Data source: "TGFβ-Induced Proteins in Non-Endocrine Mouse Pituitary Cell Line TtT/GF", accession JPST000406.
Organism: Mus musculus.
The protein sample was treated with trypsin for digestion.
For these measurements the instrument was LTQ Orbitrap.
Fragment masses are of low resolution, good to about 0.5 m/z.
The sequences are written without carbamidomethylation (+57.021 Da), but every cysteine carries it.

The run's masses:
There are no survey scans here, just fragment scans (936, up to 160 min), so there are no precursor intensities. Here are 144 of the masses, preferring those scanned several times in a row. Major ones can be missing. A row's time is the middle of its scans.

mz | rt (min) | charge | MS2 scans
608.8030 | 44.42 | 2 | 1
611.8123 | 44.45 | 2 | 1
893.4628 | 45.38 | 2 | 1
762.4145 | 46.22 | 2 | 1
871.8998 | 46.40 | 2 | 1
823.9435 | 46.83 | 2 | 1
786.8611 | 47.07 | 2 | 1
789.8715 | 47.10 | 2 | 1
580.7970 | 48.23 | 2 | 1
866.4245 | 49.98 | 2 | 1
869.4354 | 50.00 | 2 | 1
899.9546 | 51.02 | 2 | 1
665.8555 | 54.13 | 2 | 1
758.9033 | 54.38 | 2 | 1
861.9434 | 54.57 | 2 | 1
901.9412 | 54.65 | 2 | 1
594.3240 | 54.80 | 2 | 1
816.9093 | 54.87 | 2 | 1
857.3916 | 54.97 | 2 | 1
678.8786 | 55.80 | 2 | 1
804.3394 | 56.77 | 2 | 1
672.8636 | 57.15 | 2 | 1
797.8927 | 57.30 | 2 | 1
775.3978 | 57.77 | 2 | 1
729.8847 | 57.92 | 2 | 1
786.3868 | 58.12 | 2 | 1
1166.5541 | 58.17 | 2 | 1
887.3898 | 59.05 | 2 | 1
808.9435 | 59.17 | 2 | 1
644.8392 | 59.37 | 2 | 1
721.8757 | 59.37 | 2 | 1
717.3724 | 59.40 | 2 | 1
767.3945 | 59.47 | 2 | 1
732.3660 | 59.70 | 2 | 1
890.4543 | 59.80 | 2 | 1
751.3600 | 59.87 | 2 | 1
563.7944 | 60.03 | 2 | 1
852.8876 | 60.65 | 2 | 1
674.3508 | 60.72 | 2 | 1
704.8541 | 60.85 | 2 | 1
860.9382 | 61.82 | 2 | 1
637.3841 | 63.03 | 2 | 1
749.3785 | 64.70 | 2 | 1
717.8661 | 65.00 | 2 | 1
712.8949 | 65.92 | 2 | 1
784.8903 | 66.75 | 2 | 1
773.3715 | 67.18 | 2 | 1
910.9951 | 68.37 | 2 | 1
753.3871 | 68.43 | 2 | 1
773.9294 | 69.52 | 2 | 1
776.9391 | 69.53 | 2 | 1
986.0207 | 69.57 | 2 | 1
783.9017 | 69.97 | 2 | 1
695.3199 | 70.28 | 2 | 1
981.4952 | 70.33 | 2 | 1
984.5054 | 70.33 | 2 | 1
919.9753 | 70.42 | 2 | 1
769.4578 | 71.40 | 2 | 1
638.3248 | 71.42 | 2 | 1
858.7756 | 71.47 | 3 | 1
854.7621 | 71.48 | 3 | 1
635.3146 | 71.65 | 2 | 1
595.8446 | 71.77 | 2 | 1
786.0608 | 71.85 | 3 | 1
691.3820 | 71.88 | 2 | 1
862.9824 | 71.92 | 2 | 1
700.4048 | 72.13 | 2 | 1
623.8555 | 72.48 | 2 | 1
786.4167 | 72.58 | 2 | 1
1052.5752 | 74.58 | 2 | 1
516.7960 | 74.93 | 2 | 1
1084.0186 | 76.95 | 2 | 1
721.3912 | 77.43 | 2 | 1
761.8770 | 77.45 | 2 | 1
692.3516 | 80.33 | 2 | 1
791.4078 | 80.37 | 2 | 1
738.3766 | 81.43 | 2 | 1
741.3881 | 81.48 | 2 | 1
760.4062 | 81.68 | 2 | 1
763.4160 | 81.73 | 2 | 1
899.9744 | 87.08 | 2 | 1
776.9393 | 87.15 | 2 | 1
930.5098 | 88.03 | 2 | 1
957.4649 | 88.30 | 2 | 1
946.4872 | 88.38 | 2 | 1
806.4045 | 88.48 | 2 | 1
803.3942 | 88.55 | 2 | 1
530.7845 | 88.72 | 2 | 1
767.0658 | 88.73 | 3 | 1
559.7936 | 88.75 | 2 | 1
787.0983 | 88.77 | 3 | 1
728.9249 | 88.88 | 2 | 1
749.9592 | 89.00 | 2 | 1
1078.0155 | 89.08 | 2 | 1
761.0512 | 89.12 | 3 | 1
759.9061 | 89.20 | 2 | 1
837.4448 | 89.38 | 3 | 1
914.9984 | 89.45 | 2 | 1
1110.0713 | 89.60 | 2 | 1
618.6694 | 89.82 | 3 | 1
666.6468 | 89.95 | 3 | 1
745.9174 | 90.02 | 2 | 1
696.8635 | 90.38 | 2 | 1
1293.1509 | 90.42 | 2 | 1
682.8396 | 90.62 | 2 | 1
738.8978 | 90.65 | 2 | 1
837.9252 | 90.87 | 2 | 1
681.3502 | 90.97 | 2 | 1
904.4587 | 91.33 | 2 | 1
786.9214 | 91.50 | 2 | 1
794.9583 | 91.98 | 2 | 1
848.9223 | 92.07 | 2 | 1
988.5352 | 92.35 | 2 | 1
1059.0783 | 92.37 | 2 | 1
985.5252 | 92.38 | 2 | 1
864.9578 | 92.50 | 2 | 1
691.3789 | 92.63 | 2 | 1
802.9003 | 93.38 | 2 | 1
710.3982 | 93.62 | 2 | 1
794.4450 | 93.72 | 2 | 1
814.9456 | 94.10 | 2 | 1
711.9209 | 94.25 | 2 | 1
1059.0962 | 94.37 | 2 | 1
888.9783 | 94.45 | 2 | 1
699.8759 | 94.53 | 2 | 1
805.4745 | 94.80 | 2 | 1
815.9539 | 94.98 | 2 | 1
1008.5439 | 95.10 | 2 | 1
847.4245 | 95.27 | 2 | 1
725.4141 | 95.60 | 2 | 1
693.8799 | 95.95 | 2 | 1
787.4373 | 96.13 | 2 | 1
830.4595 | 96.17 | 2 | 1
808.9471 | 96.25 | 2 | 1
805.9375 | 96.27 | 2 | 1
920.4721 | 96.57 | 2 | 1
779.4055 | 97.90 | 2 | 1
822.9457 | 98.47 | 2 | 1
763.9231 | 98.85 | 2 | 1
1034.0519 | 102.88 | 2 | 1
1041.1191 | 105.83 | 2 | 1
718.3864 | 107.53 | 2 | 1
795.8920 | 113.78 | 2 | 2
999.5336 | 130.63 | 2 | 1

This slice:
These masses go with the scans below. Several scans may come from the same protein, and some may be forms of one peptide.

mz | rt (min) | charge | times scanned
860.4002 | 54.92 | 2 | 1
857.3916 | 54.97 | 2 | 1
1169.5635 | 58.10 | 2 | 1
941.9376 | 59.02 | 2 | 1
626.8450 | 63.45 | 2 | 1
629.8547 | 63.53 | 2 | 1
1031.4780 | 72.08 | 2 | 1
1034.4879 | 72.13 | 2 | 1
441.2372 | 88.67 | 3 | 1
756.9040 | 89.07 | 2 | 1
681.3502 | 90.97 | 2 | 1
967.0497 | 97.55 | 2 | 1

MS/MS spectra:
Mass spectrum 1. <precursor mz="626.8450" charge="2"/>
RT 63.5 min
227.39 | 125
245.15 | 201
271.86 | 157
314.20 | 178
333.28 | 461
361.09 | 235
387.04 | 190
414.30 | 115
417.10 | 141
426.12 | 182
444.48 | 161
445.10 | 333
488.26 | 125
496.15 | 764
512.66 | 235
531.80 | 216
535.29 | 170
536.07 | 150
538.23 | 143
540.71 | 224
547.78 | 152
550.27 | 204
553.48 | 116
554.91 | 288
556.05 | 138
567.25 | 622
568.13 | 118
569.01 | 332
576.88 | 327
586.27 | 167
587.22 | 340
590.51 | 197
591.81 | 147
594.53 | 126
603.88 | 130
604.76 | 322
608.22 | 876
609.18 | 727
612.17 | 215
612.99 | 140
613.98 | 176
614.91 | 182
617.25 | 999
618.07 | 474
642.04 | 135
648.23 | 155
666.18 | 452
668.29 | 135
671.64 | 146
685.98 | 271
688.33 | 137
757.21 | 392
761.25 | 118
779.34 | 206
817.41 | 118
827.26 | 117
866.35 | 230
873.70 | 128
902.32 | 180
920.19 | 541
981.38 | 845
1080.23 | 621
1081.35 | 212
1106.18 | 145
Assignments:
ion	m/z
b3	271.86
y3	333.28
b4	387.04
y4	496.15
y10++	540.71
y5	567.25
y5 13C	568.13
b6	587.22
y6-H2O	648.23
y6	666.18
b7-H2O	668.29
b8	757.21
y7	779.34
y8	866.35
b9-H2O	902.32
b9	920.19
y9	981.38
y10	1080.23
y10 13C	1081.35
Plausible peptides: {"TAVDSLVAYSVK": "99%"}

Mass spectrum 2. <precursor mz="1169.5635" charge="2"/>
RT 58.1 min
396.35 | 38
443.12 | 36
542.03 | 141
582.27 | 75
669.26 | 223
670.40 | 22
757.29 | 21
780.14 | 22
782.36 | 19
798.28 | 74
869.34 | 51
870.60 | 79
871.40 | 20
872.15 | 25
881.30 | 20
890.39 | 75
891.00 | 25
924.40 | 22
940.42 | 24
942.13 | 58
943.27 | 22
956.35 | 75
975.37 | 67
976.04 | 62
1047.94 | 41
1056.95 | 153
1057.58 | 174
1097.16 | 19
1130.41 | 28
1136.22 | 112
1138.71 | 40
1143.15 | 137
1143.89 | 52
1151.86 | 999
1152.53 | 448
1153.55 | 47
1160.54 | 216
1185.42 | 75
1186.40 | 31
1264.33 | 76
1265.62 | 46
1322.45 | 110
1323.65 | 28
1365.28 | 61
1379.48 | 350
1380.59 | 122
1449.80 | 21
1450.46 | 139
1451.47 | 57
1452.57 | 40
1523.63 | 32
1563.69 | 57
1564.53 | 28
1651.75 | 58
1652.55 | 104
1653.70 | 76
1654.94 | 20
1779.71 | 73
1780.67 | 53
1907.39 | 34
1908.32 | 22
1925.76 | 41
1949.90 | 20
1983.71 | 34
Assignments:
ion	m/z
y4	396.35
b4-NH3	443.12
b5-NH3	542.03
y5	582.27
y6	669.26
y6 13C	670.40
b7-H2O	757.29
y7-H2O	780.14
y7	798.28
y8	869.34
y17++	890.39
y9	956.35
y19++	975.37
y20++	1056.95
y10	1057.58
b11-NH3	1136.22
precursor-H2O++	1160.54
y11	1185.42
y11 13C	1186.40
y12	1322.45
y12 13C	1323.65
y13	1379.48
y13 13C	1380.59
y14	1450.46
b15-NH3	1523.63
y15	1563.69
y15 13C	1564.53
b16-H2O	1651.75
b16-NH3	1652.55
b16-NH3 13C	1653.70
y17	1779.71
y17 13C	1780.67
b18-NH3	1925.76
y19	1949.90
Plausible peptides: {"QPYAVSELAGHQTSAESWGTGR(+6.02)": "99%"}

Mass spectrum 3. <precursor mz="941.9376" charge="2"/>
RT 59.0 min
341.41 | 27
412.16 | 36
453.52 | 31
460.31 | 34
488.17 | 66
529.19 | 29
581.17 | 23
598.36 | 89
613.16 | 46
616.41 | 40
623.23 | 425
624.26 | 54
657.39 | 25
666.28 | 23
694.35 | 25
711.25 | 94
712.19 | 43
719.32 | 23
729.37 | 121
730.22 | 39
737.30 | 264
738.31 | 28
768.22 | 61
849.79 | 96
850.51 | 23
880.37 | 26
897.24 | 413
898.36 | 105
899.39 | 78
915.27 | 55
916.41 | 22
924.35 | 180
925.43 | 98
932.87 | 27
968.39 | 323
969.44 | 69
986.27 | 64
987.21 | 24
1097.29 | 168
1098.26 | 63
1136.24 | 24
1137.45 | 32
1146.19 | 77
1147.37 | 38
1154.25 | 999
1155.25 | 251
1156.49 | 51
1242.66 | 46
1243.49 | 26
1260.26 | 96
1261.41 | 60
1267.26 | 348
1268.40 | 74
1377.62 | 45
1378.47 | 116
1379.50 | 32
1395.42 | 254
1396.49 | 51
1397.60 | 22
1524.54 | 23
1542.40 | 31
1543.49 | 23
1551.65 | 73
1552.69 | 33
Assignments:
ion	m/z
y3	412.16
b5	488.17
b6-H2O	598.36
y5	623.23
y5 13C	624.26
b7-H2O	711.25
y6-H2O	719.32
b7	729.37
b7 13C	730.22
y6	737.30
y6 13C	738.31
b8-H2O	768.22
y15++	849.79
y7	897.24
y7 13C	898.36
b9	915.27
b9 13C	916.41
precursor-H2O++	932.87
y8	968.39
b10	986.27
b10 13C	987.21
y9	1097.29
y9 13C	1098.26
y10-H2O	1136.24
y10-NH3	1137.45
b11	1146.19
b11 13C	1147.37
y10	1154.25
y10 13C	1155.25
b12	1260.26
b12 13C	1261.41
y11	1267.26
y11 13C	1268.40
y12-NH3	1378.47
y12-NH3 13C	1379.50
y12	1395.42
y12 13C	1396.49
b15-H2O	1524.54
b15	1542.40
b15 13C	1543.49
y14	1551.65
y14 13C	1552.69
Plausible peptides: {"SPFGVQIGEACNPNACR(+6.02)": "99%"}

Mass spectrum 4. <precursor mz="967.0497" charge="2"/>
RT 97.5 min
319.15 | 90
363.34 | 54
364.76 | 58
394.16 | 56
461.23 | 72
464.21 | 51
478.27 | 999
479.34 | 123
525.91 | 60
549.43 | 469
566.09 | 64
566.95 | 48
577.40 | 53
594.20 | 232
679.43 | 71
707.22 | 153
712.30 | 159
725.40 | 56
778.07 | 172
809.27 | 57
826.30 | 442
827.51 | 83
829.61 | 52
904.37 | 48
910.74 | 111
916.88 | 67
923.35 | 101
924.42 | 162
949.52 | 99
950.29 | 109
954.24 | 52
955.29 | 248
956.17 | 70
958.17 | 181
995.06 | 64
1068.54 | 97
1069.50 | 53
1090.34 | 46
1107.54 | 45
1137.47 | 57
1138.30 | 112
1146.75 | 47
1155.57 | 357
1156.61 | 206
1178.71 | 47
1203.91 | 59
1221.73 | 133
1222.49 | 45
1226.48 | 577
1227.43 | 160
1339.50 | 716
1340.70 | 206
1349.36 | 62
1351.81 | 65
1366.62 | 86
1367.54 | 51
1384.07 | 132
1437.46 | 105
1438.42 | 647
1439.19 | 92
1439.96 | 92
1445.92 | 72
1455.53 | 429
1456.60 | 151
Assignments:
ion	m/z
y4-NH3	461.23
y4	478.27
y4 13C	479.34
y5	549.43
a6	566.09
b6	594.20
a7	679.43
b7	707.22
y6	712.30
b8	778.07
y7-NH3	809.27
y7	826.30
y17++	910.74
y8	955.29
y8 13C	956.17
precursor-H2O++	958.17
y9	1068.54
y9 13C	1069.50
b11-NH3	1090.34
b11	1107.54
y10-H2O	1137.47
y10-NH3	1138.30
y10	1155.57
y10 13C	1156.61
b12	1221.73
y11	1226.48
y11 13C	1227.43
y12	1339.50
b13-H2O	1366.62
b14-H2O	1437.46
y13	1438.42
b14	1455.53
b14 13C	1456.60
Plausible peptides: {"LPNGLVIASLENYAPLSR(+6.02)": "99%"}

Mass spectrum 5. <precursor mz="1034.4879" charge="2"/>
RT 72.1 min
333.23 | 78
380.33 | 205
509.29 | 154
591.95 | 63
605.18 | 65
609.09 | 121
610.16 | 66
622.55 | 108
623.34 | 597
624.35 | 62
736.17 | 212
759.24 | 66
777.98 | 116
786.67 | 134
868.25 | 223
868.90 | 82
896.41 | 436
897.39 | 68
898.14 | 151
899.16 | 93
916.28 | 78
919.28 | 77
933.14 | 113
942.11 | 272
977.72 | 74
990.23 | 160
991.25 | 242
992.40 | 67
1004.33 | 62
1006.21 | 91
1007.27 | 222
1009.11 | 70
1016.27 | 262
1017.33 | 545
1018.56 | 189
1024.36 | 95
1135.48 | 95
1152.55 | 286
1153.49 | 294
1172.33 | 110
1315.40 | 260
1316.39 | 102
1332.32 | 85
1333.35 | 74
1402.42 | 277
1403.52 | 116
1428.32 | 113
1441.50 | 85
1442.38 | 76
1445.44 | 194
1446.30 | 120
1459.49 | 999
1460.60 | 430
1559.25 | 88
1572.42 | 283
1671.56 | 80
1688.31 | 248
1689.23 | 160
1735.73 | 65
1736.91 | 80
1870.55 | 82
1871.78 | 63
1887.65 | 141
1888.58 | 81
Assignments:
ion	m/z
y4	509.29
b5-NH3	591.95
y5-H2O	605.18
b5	609.09
y5	623.34
y5 13C	624.35
y6 or b7-NH3	736.17
y13++	786.67
y14++	868.25
y7	896.41
y7 13C	897.39
b8-H2O	898.14
b8-H2O 13C	899.16
b8	916.28
y15++	942.11
y16++	977.72
y8-NH3	1007.27
a9	1016.27
y8	1024.36
y9	1152.55
b10	1172.33
y10	1315.40
y10 13C	1316.39
b11	1332.32
b11 13C	1333.35
y11	1402.42
y11 13C	1403.52
b12-NH3	1428.32
y12-H2O	1441.50
b12	1445.44
b12 13C	1446.30
y12	1459.49
y12 13C	1460.60
y13	1572.42
b14-NH3	1671.56
y14	1735.73
y14 13C	1736.91
b16-NH3	1870.55
b16	1887.65
b16 13C	1888.58
Plausible peptides: {"NAFYIGSYQQCINEAQR(+6.02)": "99%"}

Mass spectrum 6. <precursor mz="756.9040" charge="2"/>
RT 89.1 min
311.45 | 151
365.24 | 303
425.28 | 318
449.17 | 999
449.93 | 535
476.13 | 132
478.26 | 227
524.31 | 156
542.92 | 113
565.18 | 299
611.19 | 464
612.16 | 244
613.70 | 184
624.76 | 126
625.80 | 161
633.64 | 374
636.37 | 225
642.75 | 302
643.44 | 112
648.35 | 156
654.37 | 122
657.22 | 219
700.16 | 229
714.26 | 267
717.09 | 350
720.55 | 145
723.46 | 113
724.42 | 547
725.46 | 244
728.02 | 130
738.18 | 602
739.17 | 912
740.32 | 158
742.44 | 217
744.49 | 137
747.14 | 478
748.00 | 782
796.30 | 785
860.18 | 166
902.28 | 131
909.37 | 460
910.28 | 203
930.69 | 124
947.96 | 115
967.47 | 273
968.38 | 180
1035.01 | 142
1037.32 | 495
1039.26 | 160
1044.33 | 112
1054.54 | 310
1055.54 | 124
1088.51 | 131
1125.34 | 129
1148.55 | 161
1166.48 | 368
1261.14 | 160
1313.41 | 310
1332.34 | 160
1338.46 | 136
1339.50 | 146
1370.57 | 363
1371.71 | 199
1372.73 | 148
Assignments:
ion	m/z
y3	365.24
b4	476.13
y4	478.26
y5	565.18
y6	636.37
y11++	657.22
b6-NH3	700.16
b6	717.09
precursor-H2O++	748.00
y7	796.30
b7-NH3	860.18
y8	909.37
y8 13C	910.28
y9	1037.32
b10 or y10-H2O	1148.55
y10	1166.48
y11	1313.41
b12	1332.34
Plausible peptides: {"AQFEQLCASLLAR(+6.02)": "99%"}

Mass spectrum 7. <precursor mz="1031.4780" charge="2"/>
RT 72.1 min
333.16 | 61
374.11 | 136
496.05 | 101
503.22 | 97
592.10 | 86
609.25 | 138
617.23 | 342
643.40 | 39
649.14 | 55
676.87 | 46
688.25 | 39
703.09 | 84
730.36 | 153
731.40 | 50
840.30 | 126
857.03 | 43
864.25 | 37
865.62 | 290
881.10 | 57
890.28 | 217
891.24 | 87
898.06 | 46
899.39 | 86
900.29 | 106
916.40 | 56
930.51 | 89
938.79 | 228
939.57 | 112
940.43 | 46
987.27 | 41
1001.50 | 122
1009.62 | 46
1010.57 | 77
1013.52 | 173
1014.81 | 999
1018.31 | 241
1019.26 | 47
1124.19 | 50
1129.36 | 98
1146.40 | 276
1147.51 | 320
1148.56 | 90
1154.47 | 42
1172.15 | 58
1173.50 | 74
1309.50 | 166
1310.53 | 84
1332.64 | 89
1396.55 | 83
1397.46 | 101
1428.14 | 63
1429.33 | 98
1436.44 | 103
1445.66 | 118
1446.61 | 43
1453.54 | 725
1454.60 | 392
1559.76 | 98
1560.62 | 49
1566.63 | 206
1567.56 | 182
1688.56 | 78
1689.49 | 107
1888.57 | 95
Compared with scan 5, this peptide measures about 6.02 Da lighter. Shared peaks include that scan's b5, b8 and b12. Shifted by that mass: scan 5's y4 to 503.22, y5 to 617.23, y7 to 890.28, y8 to 1018.31, y9 to 1146.40.
Assignments:
ion	m/z
b3	333.16
y3	374.11
b4	496.05
y4	503.22
b5-NH3	592.10
b5	609.25
y5	617.23
b6-NH3	649.14
y6	730.36
y6 13C	731.40
y14++	865.62
y7	890.28
y7 13C	891.24
b8-NH3	899.39
b8	916.40
y15++	938.79
y8	1018.31
y8 13C	1019.26
y9-NH3	1129.36
y9	1146.40
b10-H2O	1154.47
y10	1309.50
y10 13C	1310.53
y11	1396.55
y12-NH3	1436.44
b12	1445.66
b12 13C	1446.61
y12	1453.54
y12 13C	1454.60
y13	1566.63
y13 13C	1567.56
b14	1688.56
Plausible peptides: {"NAFYIGSYQQCINEAQR": "99%"}

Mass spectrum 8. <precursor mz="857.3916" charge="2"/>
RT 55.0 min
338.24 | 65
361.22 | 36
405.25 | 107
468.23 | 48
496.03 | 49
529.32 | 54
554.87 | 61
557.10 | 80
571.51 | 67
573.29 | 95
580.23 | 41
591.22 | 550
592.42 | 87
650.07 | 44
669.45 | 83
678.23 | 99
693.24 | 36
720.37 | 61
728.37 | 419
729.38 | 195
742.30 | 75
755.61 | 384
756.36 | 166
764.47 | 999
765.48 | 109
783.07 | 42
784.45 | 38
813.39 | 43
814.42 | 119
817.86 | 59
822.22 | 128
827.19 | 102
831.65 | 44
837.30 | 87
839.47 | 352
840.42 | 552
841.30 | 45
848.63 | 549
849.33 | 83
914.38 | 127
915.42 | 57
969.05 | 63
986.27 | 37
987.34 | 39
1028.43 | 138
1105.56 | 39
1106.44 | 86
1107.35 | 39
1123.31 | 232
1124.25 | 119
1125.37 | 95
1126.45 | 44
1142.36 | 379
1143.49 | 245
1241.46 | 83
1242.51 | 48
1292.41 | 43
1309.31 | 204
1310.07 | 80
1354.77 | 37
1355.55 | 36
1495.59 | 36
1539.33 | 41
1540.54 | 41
Assignments:
ion	m/z
y3	405.25
y4-H2O	573.29
y4	591.22
y10-H2O++ or b7-NH3	669.45
y10++	678.23
y5	728.37
y5 13C	729.38
y12++	764.47
y13++	822.22
precursor-H2O++	848.63
precursor-NH3++	849.33
y6	914.38
y6 13C	915.42
b9	986.27
y7	1028.43
b10-H2O	1105.56
b10-NH3	1106.44
b10-NH3 13C	1107.35
b10	1123.31
b10 13C	1124.25
y8	1142.36
y8 13C	1143.49
y9	1241.46
y9 13C	1242.51
b11-NH3	1292.41
b11	1309.31
Plausible peptides: {"ADATNVNNWHWTER": "99%"}

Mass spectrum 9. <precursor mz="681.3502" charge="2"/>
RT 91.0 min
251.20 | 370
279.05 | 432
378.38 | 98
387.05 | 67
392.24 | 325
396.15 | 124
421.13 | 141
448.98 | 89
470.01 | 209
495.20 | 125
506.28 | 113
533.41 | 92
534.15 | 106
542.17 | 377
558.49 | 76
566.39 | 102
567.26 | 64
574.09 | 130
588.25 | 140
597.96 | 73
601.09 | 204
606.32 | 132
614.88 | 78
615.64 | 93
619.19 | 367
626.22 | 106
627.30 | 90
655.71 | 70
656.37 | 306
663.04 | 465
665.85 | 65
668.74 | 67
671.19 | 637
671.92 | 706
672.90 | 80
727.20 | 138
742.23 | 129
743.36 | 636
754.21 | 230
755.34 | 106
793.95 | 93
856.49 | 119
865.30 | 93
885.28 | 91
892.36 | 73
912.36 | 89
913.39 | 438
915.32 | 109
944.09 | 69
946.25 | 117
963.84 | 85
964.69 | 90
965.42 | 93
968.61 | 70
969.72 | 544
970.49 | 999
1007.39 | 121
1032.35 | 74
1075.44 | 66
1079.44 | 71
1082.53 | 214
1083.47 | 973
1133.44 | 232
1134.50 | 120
Assignments:
ion	m/z
a2	251.20
b2	279.05
b3	392.24
a4	421.13
b4	448.98
y4	470.01
b5	506.28
y10++	542.17
b6	619.19
y5	656.37
precursor-H2O++	671.92
y6	743.36
y7	856.49
b8	892.36
y8	913.39
y9	970.49
b9	1007.39
y10	1083.47
Plausible peptides: {"MFIGGLSWDTTK(+6.02)": "99%"}

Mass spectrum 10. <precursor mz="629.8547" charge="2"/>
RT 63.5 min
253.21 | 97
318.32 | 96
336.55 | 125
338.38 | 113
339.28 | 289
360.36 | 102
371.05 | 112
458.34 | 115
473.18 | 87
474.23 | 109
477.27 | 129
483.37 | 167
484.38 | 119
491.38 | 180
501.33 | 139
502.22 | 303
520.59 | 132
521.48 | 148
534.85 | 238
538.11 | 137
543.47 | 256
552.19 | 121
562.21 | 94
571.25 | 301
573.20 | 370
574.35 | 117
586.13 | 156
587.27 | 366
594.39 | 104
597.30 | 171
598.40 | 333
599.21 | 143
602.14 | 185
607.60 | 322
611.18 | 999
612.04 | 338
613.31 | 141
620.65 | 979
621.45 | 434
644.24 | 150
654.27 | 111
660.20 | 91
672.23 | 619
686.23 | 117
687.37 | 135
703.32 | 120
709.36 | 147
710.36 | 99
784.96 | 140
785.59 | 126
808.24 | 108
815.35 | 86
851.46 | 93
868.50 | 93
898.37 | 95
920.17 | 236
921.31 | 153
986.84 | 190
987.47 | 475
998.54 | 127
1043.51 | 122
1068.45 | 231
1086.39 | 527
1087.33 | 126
Against scan 1, this peptide measures about 6.02 Da heavier. Shared peaks include that scan's b6. Shifted by that mass: that scan's y3 to 339.28, y4 to 502.22, y5 to 573.20, y6 to 672.23, y7 to 785.59.
Assignments:
ion	m/z
y3	339.28
b5	474.23
y4	502.22
y5	573.20
y5 13C	574.35
b6	587.27
precursor-H2O++	620.65
y6-H2O	654.27
y6	672.23
b7	686.23
y7	785.59
y9	987.47
y10	1086.39
y10 13C	1087.33
Plausible peptides: {"TAVDSLVAYSVK(+6.02)": "99%"}

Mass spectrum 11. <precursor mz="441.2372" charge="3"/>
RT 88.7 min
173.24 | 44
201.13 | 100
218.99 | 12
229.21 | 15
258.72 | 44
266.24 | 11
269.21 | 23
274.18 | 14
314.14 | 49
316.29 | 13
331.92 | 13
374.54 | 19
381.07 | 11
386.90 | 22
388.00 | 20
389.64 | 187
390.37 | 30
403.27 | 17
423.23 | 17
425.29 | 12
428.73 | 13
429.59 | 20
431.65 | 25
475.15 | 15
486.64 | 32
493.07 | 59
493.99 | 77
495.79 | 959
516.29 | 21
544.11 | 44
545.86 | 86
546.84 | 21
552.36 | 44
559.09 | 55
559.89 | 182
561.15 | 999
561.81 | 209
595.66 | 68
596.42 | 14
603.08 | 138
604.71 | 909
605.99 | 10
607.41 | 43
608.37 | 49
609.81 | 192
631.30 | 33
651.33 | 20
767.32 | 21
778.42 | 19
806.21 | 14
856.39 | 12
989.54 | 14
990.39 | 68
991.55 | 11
Assignments:
ion	m/z
b2	201.13
y4++	258.72
b3-H2O	314.14
y6++	389.64
y8-H2O++	486.64
y8++	495.79
y4	516.29
b5	544.11
y9-H2O++	552.36
y9++	561.15
y10++	604.71
y5	631.30
y8	990.39
y8 13C	991.55
Plausible peptides: {"ISMPDFDLHLK(+6.02)": "99%"}

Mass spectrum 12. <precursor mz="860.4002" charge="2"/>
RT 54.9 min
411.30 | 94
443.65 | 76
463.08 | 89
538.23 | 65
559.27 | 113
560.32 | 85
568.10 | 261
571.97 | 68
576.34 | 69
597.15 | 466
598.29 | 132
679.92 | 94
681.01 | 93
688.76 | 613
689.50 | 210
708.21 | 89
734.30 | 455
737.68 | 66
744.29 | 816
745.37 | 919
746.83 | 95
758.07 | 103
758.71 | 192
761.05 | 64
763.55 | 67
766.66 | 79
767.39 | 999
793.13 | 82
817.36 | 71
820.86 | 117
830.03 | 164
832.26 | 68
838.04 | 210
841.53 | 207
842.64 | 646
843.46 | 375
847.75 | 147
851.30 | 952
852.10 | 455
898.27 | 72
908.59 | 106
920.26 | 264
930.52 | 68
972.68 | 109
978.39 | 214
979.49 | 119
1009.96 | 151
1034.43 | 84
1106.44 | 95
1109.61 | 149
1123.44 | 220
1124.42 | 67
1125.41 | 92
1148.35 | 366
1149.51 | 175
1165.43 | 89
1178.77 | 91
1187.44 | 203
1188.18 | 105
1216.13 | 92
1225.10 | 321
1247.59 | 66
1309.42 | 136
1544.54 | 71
Against scan 8, this peptide measures about 6.02 Da heavier. Recurring here: that scan's b10 and b11. Shifted by that mass: scan 8's y4 to 597.15, y5 to 734.30, y6 to 920.26, y7 to 1034.43, y8 to 1148.35.
Assignments:
ion	m/z
y4	597.15
y4 13C	598.29
y5	734.30
y12++	767.39
precursor-H2O++	851.30
y6	920.26
y7	1034.43
b10	1123.44
b10 13C	1124.42
y8	1148.35
y8 13C	1149.51
y9	1247.59
b11	1309.42
Plausible peptides: {"ADATNVNNWHWTER(+6.02)": "99%"}

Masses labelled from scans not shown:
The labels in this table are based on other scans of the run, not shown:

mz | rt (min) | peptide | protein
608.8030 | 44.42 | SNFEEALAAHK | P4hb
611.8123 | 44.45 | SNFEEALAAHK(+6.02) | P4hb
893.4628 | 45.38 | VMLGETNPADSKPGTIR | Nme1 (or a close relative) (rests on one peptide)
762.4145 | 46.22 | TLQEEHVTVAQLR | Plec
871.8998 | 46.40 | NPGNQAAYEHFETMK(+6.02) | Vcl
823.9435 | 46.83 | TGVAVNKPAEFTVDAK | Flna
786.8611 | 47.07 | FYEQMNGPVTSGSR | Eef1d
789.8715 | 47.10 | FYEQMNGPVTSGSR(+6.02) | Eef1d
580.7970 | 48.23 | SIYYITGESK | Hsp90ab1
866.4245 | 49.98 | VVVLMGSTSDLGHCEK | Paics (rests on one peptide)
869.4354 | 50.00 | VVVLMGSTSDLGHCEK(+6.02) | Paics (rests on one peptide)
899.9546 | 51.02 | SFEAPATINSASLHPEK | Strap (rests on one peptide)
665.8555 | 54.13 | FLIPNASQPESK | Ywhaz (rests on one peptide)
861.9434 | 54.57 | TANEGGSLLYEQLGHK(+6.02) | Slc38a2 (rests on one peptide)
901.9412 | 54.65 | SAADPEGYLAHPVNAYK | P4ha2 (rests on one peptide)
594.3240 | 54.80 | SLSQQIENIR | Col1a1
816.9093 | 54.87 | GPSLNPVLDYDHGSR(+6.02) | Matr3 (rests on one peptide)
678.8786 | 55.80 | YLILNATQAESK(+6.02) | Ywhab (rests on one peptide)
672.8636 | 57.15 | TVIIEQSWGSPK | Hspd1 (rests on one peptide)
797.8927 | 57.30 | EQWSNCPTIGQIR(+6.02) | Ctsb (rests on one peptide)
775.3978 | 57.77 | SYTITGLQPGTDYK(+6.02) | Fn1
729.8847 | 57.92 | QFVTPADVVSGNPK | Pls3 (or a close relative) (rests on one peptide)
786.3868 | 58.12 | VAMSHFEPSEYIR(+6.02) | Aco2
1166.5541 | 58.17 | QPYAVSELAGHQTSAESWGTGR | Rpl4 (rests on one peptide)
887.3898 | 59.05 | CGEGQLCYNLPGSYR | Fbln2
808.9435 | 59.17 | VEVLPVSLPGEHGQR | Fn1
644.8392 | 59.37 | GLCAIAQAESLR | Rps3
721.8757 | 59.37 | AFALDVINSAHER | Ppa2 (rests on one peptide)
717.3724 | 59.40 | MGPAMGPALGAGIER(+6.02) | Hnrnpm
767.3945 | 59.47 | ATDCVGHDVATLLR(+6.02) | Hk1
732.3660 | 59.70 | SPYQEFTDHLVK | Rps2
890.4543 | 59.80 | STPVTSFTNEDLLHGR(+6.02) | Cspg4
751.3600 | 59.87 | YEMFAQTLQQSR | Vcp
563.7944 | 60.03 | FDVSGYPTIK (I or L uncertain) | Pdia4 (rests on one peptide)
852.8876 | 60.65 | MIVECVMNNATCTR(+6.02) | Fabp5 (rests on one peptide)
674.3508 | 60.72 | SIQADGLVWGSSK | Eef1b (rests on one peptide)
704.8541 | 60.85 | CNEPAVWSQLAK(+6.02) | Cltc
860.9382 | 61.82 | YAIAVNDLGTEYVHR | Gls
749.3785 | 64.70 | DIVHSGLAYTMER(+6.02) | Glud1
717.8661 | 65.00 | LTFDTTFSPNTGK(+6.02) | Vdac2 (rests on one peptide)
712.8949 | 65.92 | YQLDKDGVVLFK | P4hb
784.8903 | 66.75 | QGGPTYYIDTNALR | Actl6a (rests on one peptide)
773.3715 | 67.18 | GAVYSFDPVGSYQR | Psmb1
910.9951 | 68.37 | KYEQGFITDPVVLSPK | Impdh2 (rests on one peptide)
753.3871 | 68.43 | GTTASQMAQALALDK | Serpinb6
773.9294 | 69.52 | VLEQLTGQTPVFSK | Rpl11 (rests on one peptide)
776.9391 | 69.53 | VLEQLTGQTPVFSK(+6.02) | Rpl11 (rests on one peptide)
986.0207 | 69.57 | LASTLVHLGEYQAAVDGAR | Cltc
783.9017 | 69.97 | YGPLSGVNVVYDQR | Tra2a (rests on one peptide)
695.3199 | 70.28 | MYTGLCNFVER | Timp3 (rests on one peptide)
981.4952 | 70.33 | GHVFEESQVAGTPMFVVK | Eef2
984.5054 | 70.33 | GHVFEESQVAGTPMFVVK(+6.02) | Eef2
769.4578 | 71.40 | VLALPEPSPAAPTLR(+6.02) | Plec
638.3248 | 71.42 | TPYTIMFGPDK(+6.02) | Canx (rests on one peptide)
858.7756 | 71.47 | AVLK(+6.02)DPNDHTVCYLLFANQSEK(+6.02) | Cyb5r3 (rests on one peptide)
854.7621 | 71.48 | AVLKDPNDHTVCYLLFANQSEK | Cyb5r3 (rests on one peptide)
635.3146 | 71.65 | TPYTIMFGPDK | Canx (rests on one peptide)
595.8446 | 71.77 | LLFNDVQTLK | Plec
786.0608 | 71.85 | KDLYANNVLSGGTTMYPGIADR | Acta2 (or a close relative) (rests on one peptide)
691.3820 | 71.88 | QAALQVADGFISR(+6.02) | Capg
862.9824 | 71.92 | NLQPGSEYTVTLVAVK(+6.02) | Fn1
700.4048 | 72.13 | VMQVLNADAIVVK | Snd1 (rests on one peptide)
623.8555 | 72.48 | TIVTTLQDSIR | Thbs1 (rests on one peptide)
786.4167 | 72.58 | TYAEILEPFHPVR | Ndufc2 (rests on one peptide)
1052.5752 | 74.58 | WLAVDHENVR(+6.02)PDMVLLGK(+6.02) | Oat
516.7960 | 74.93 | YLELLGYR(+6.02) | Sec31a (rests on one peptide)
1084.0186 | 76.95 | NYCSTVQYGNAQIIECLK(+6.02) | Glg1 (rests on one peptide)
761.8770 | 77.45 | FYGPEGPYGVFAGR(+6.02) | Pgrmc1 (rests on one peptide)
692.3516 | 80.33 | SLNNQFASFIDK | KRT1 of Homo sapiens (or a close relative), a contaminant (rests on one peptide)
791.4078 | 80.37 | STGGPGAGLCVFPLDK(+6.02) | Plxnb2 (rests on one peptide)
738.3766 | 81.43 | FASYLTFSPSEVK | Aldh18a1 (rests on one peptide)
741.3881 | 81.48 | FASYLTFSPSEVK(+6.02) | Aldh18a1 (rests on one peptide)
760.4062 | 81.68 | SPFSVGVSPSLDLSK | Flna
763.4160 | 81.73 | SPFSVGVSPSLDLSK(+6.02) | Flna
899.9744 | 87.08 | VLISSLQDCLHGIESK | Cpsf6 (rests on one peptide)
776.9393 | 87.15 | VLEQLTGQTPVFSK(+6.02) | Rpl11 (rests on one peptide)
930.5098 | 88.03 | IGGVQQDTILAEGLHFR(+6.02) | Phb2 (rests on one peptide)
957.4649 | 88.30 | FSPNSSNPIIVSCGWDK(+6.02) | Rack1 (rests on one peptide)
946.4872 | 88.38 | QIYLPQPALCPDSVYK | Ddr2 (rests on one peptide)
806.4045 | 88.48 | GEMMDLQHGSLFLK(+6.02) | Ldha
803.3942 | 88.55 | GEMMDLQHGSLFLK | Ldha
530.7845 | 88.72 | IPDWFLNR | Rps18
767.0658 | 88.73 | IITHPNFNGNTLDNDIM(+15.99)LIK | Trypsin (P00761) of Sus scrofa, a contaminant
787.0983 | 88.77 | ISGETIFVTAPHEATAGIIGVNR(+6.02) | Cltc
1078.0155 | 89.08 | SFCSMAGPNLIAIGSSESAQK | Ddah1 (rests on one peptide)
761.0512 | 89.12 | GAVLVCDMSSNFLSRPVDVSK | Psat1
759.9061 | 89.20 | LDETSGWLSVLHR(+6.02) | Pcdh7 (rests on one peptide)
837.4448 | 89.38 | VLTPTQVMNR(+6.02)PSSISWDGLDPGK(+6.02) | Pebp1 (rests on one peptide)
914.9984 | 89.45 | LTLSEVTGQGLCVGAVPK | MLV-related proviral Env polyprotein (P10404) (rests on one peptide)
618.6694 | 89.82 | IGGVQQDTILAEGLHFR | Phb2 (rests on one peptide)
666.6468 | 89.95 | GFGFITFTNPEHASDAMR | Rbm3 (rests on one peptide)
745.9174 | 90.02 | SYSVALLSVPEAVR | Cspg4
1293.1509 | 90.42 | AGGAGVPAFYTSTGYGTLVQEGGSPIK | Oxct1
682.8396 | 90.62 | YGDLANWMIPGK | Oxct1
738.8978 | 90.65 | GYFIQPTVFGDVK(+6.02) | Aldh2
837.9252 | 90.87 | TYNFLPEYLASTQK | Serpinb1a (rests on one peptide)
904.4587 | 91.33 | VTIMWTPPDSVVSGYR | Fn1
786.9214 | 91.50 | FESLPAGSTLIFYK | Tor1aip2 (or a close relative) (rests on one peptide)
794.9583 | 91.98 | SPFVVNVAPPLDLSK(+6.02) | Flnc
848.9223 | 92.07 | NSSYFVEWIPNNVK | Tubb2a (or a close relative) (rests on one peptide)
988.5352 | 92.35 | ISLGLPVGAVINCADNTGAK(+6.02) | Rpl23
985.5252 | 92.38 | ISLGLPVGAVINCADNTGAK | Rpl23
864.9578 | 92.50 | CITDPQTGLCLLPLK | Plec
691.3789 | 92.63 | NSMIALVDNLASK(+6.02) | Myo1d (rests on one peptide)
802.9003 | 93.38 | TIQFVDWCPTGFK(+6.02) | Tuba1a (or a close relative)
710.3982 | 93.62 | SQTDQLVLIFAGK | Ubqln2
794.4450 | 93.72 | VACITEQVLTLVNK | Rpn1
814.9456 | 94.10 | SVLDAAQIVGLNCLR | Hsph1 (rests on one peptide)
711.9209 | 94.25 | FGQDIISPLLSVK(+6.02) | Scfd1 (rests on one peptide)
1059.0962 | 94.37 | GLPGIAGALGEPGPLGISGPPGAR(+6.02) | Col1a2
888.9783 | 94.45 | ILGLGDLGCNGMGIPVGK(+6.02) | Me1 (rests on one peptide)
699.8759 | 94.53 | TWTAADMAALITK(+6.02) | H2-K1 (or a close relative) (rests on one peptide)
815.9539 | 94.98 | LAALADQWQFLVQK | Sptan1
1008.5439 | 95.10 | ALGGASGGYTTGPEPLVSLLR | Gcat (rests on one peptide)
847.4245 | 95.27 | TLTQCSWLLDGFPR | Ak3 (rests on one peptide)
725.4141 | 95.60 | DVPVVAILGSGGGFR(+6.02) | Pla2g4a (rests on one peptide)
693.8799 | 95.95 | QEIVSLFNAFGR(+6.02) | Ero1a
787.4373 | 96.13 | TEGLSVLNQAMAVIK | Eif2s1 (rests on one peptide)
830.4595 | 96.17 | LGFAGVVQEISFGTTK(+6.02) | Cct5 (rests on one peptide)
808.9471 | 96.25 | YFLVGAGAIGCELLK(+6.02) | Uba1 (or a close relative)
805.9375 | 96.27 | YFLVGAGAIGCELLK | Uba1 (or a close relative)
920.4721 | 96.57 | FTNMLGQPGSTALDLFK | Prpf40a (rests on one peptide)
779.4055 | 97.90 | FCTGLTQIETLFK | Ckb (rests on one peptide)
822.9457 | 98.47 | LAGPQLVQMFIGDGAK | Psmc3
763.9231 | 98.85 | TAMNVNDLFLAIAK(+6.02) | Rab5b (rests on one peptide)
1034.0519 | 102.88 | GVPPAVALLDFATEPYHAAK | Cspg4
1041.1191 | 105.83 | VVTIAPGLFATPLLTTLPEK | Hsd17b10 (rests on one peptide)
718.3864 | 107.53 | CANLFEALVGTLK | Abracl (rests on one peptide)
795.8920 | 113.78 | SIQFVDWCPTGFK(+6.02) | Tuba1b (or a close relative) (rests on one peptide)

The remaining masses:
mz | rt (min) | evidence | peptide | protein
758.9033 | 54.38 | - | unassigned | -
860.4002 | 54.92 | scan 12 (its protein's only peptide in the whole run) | ADATNVNNWHWTER(+6.02) | Ahsa1 (rests on one peptide)
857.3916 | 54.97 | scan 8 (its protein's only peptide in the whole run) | ADATNVNNWHWTER | Ahsa1 (rests on one peptide)
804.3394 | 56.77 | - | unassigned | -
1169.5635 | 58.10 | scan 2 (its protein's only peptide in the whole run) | QPYAVSELAGHQTSAESWGTGR(+6.02) | Rpl4 (rests on one peptide)
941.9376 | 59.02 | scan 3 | SPFGVQIGEACNPNACR(+6.02) | Flnb
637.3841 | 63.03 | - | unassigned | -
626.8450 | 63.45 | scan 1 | TAVDSLVAYSVK | Ckap4
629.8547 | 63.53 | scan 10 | TAVDSLVAYSVK(+6.02) | Ckap4
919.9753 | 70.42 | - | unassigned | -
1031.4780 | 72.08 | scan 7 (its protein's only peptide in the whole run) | NAFYIGSYQQCINEAQR | Cope (rests on one peptide)
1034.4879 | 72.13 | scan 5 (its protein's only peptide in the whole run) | NAFYIGSYQQCINEAQR(+6.02) | Cope (rests on one peptide)
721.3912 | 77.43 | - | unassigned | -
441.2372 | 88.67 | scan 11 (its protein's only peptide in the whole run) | ISMPDFDLHLK(+6.02) | Ahnak (rests on one peptide)
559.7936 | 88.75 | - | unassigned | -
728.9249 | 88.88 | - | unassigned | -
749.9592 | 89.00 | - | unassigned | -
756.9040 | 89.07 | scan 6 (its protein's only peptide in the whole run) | AQFEQLCASLLAR(+6.02) | Hspa4l (rests on one peptide)
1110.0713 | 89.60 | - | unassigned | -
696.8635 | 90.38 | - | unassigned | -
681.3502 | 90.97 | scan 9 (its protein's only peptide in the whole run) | MFIGGLSWDTTK(+6.02) | Hnrnpd (rests on one peptide)
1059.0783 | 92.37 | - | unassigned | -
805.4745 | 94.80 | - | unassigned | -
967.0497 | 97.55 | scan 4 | LPNGLVIASLENYAPLSR(+6.02) | Uqcrc2
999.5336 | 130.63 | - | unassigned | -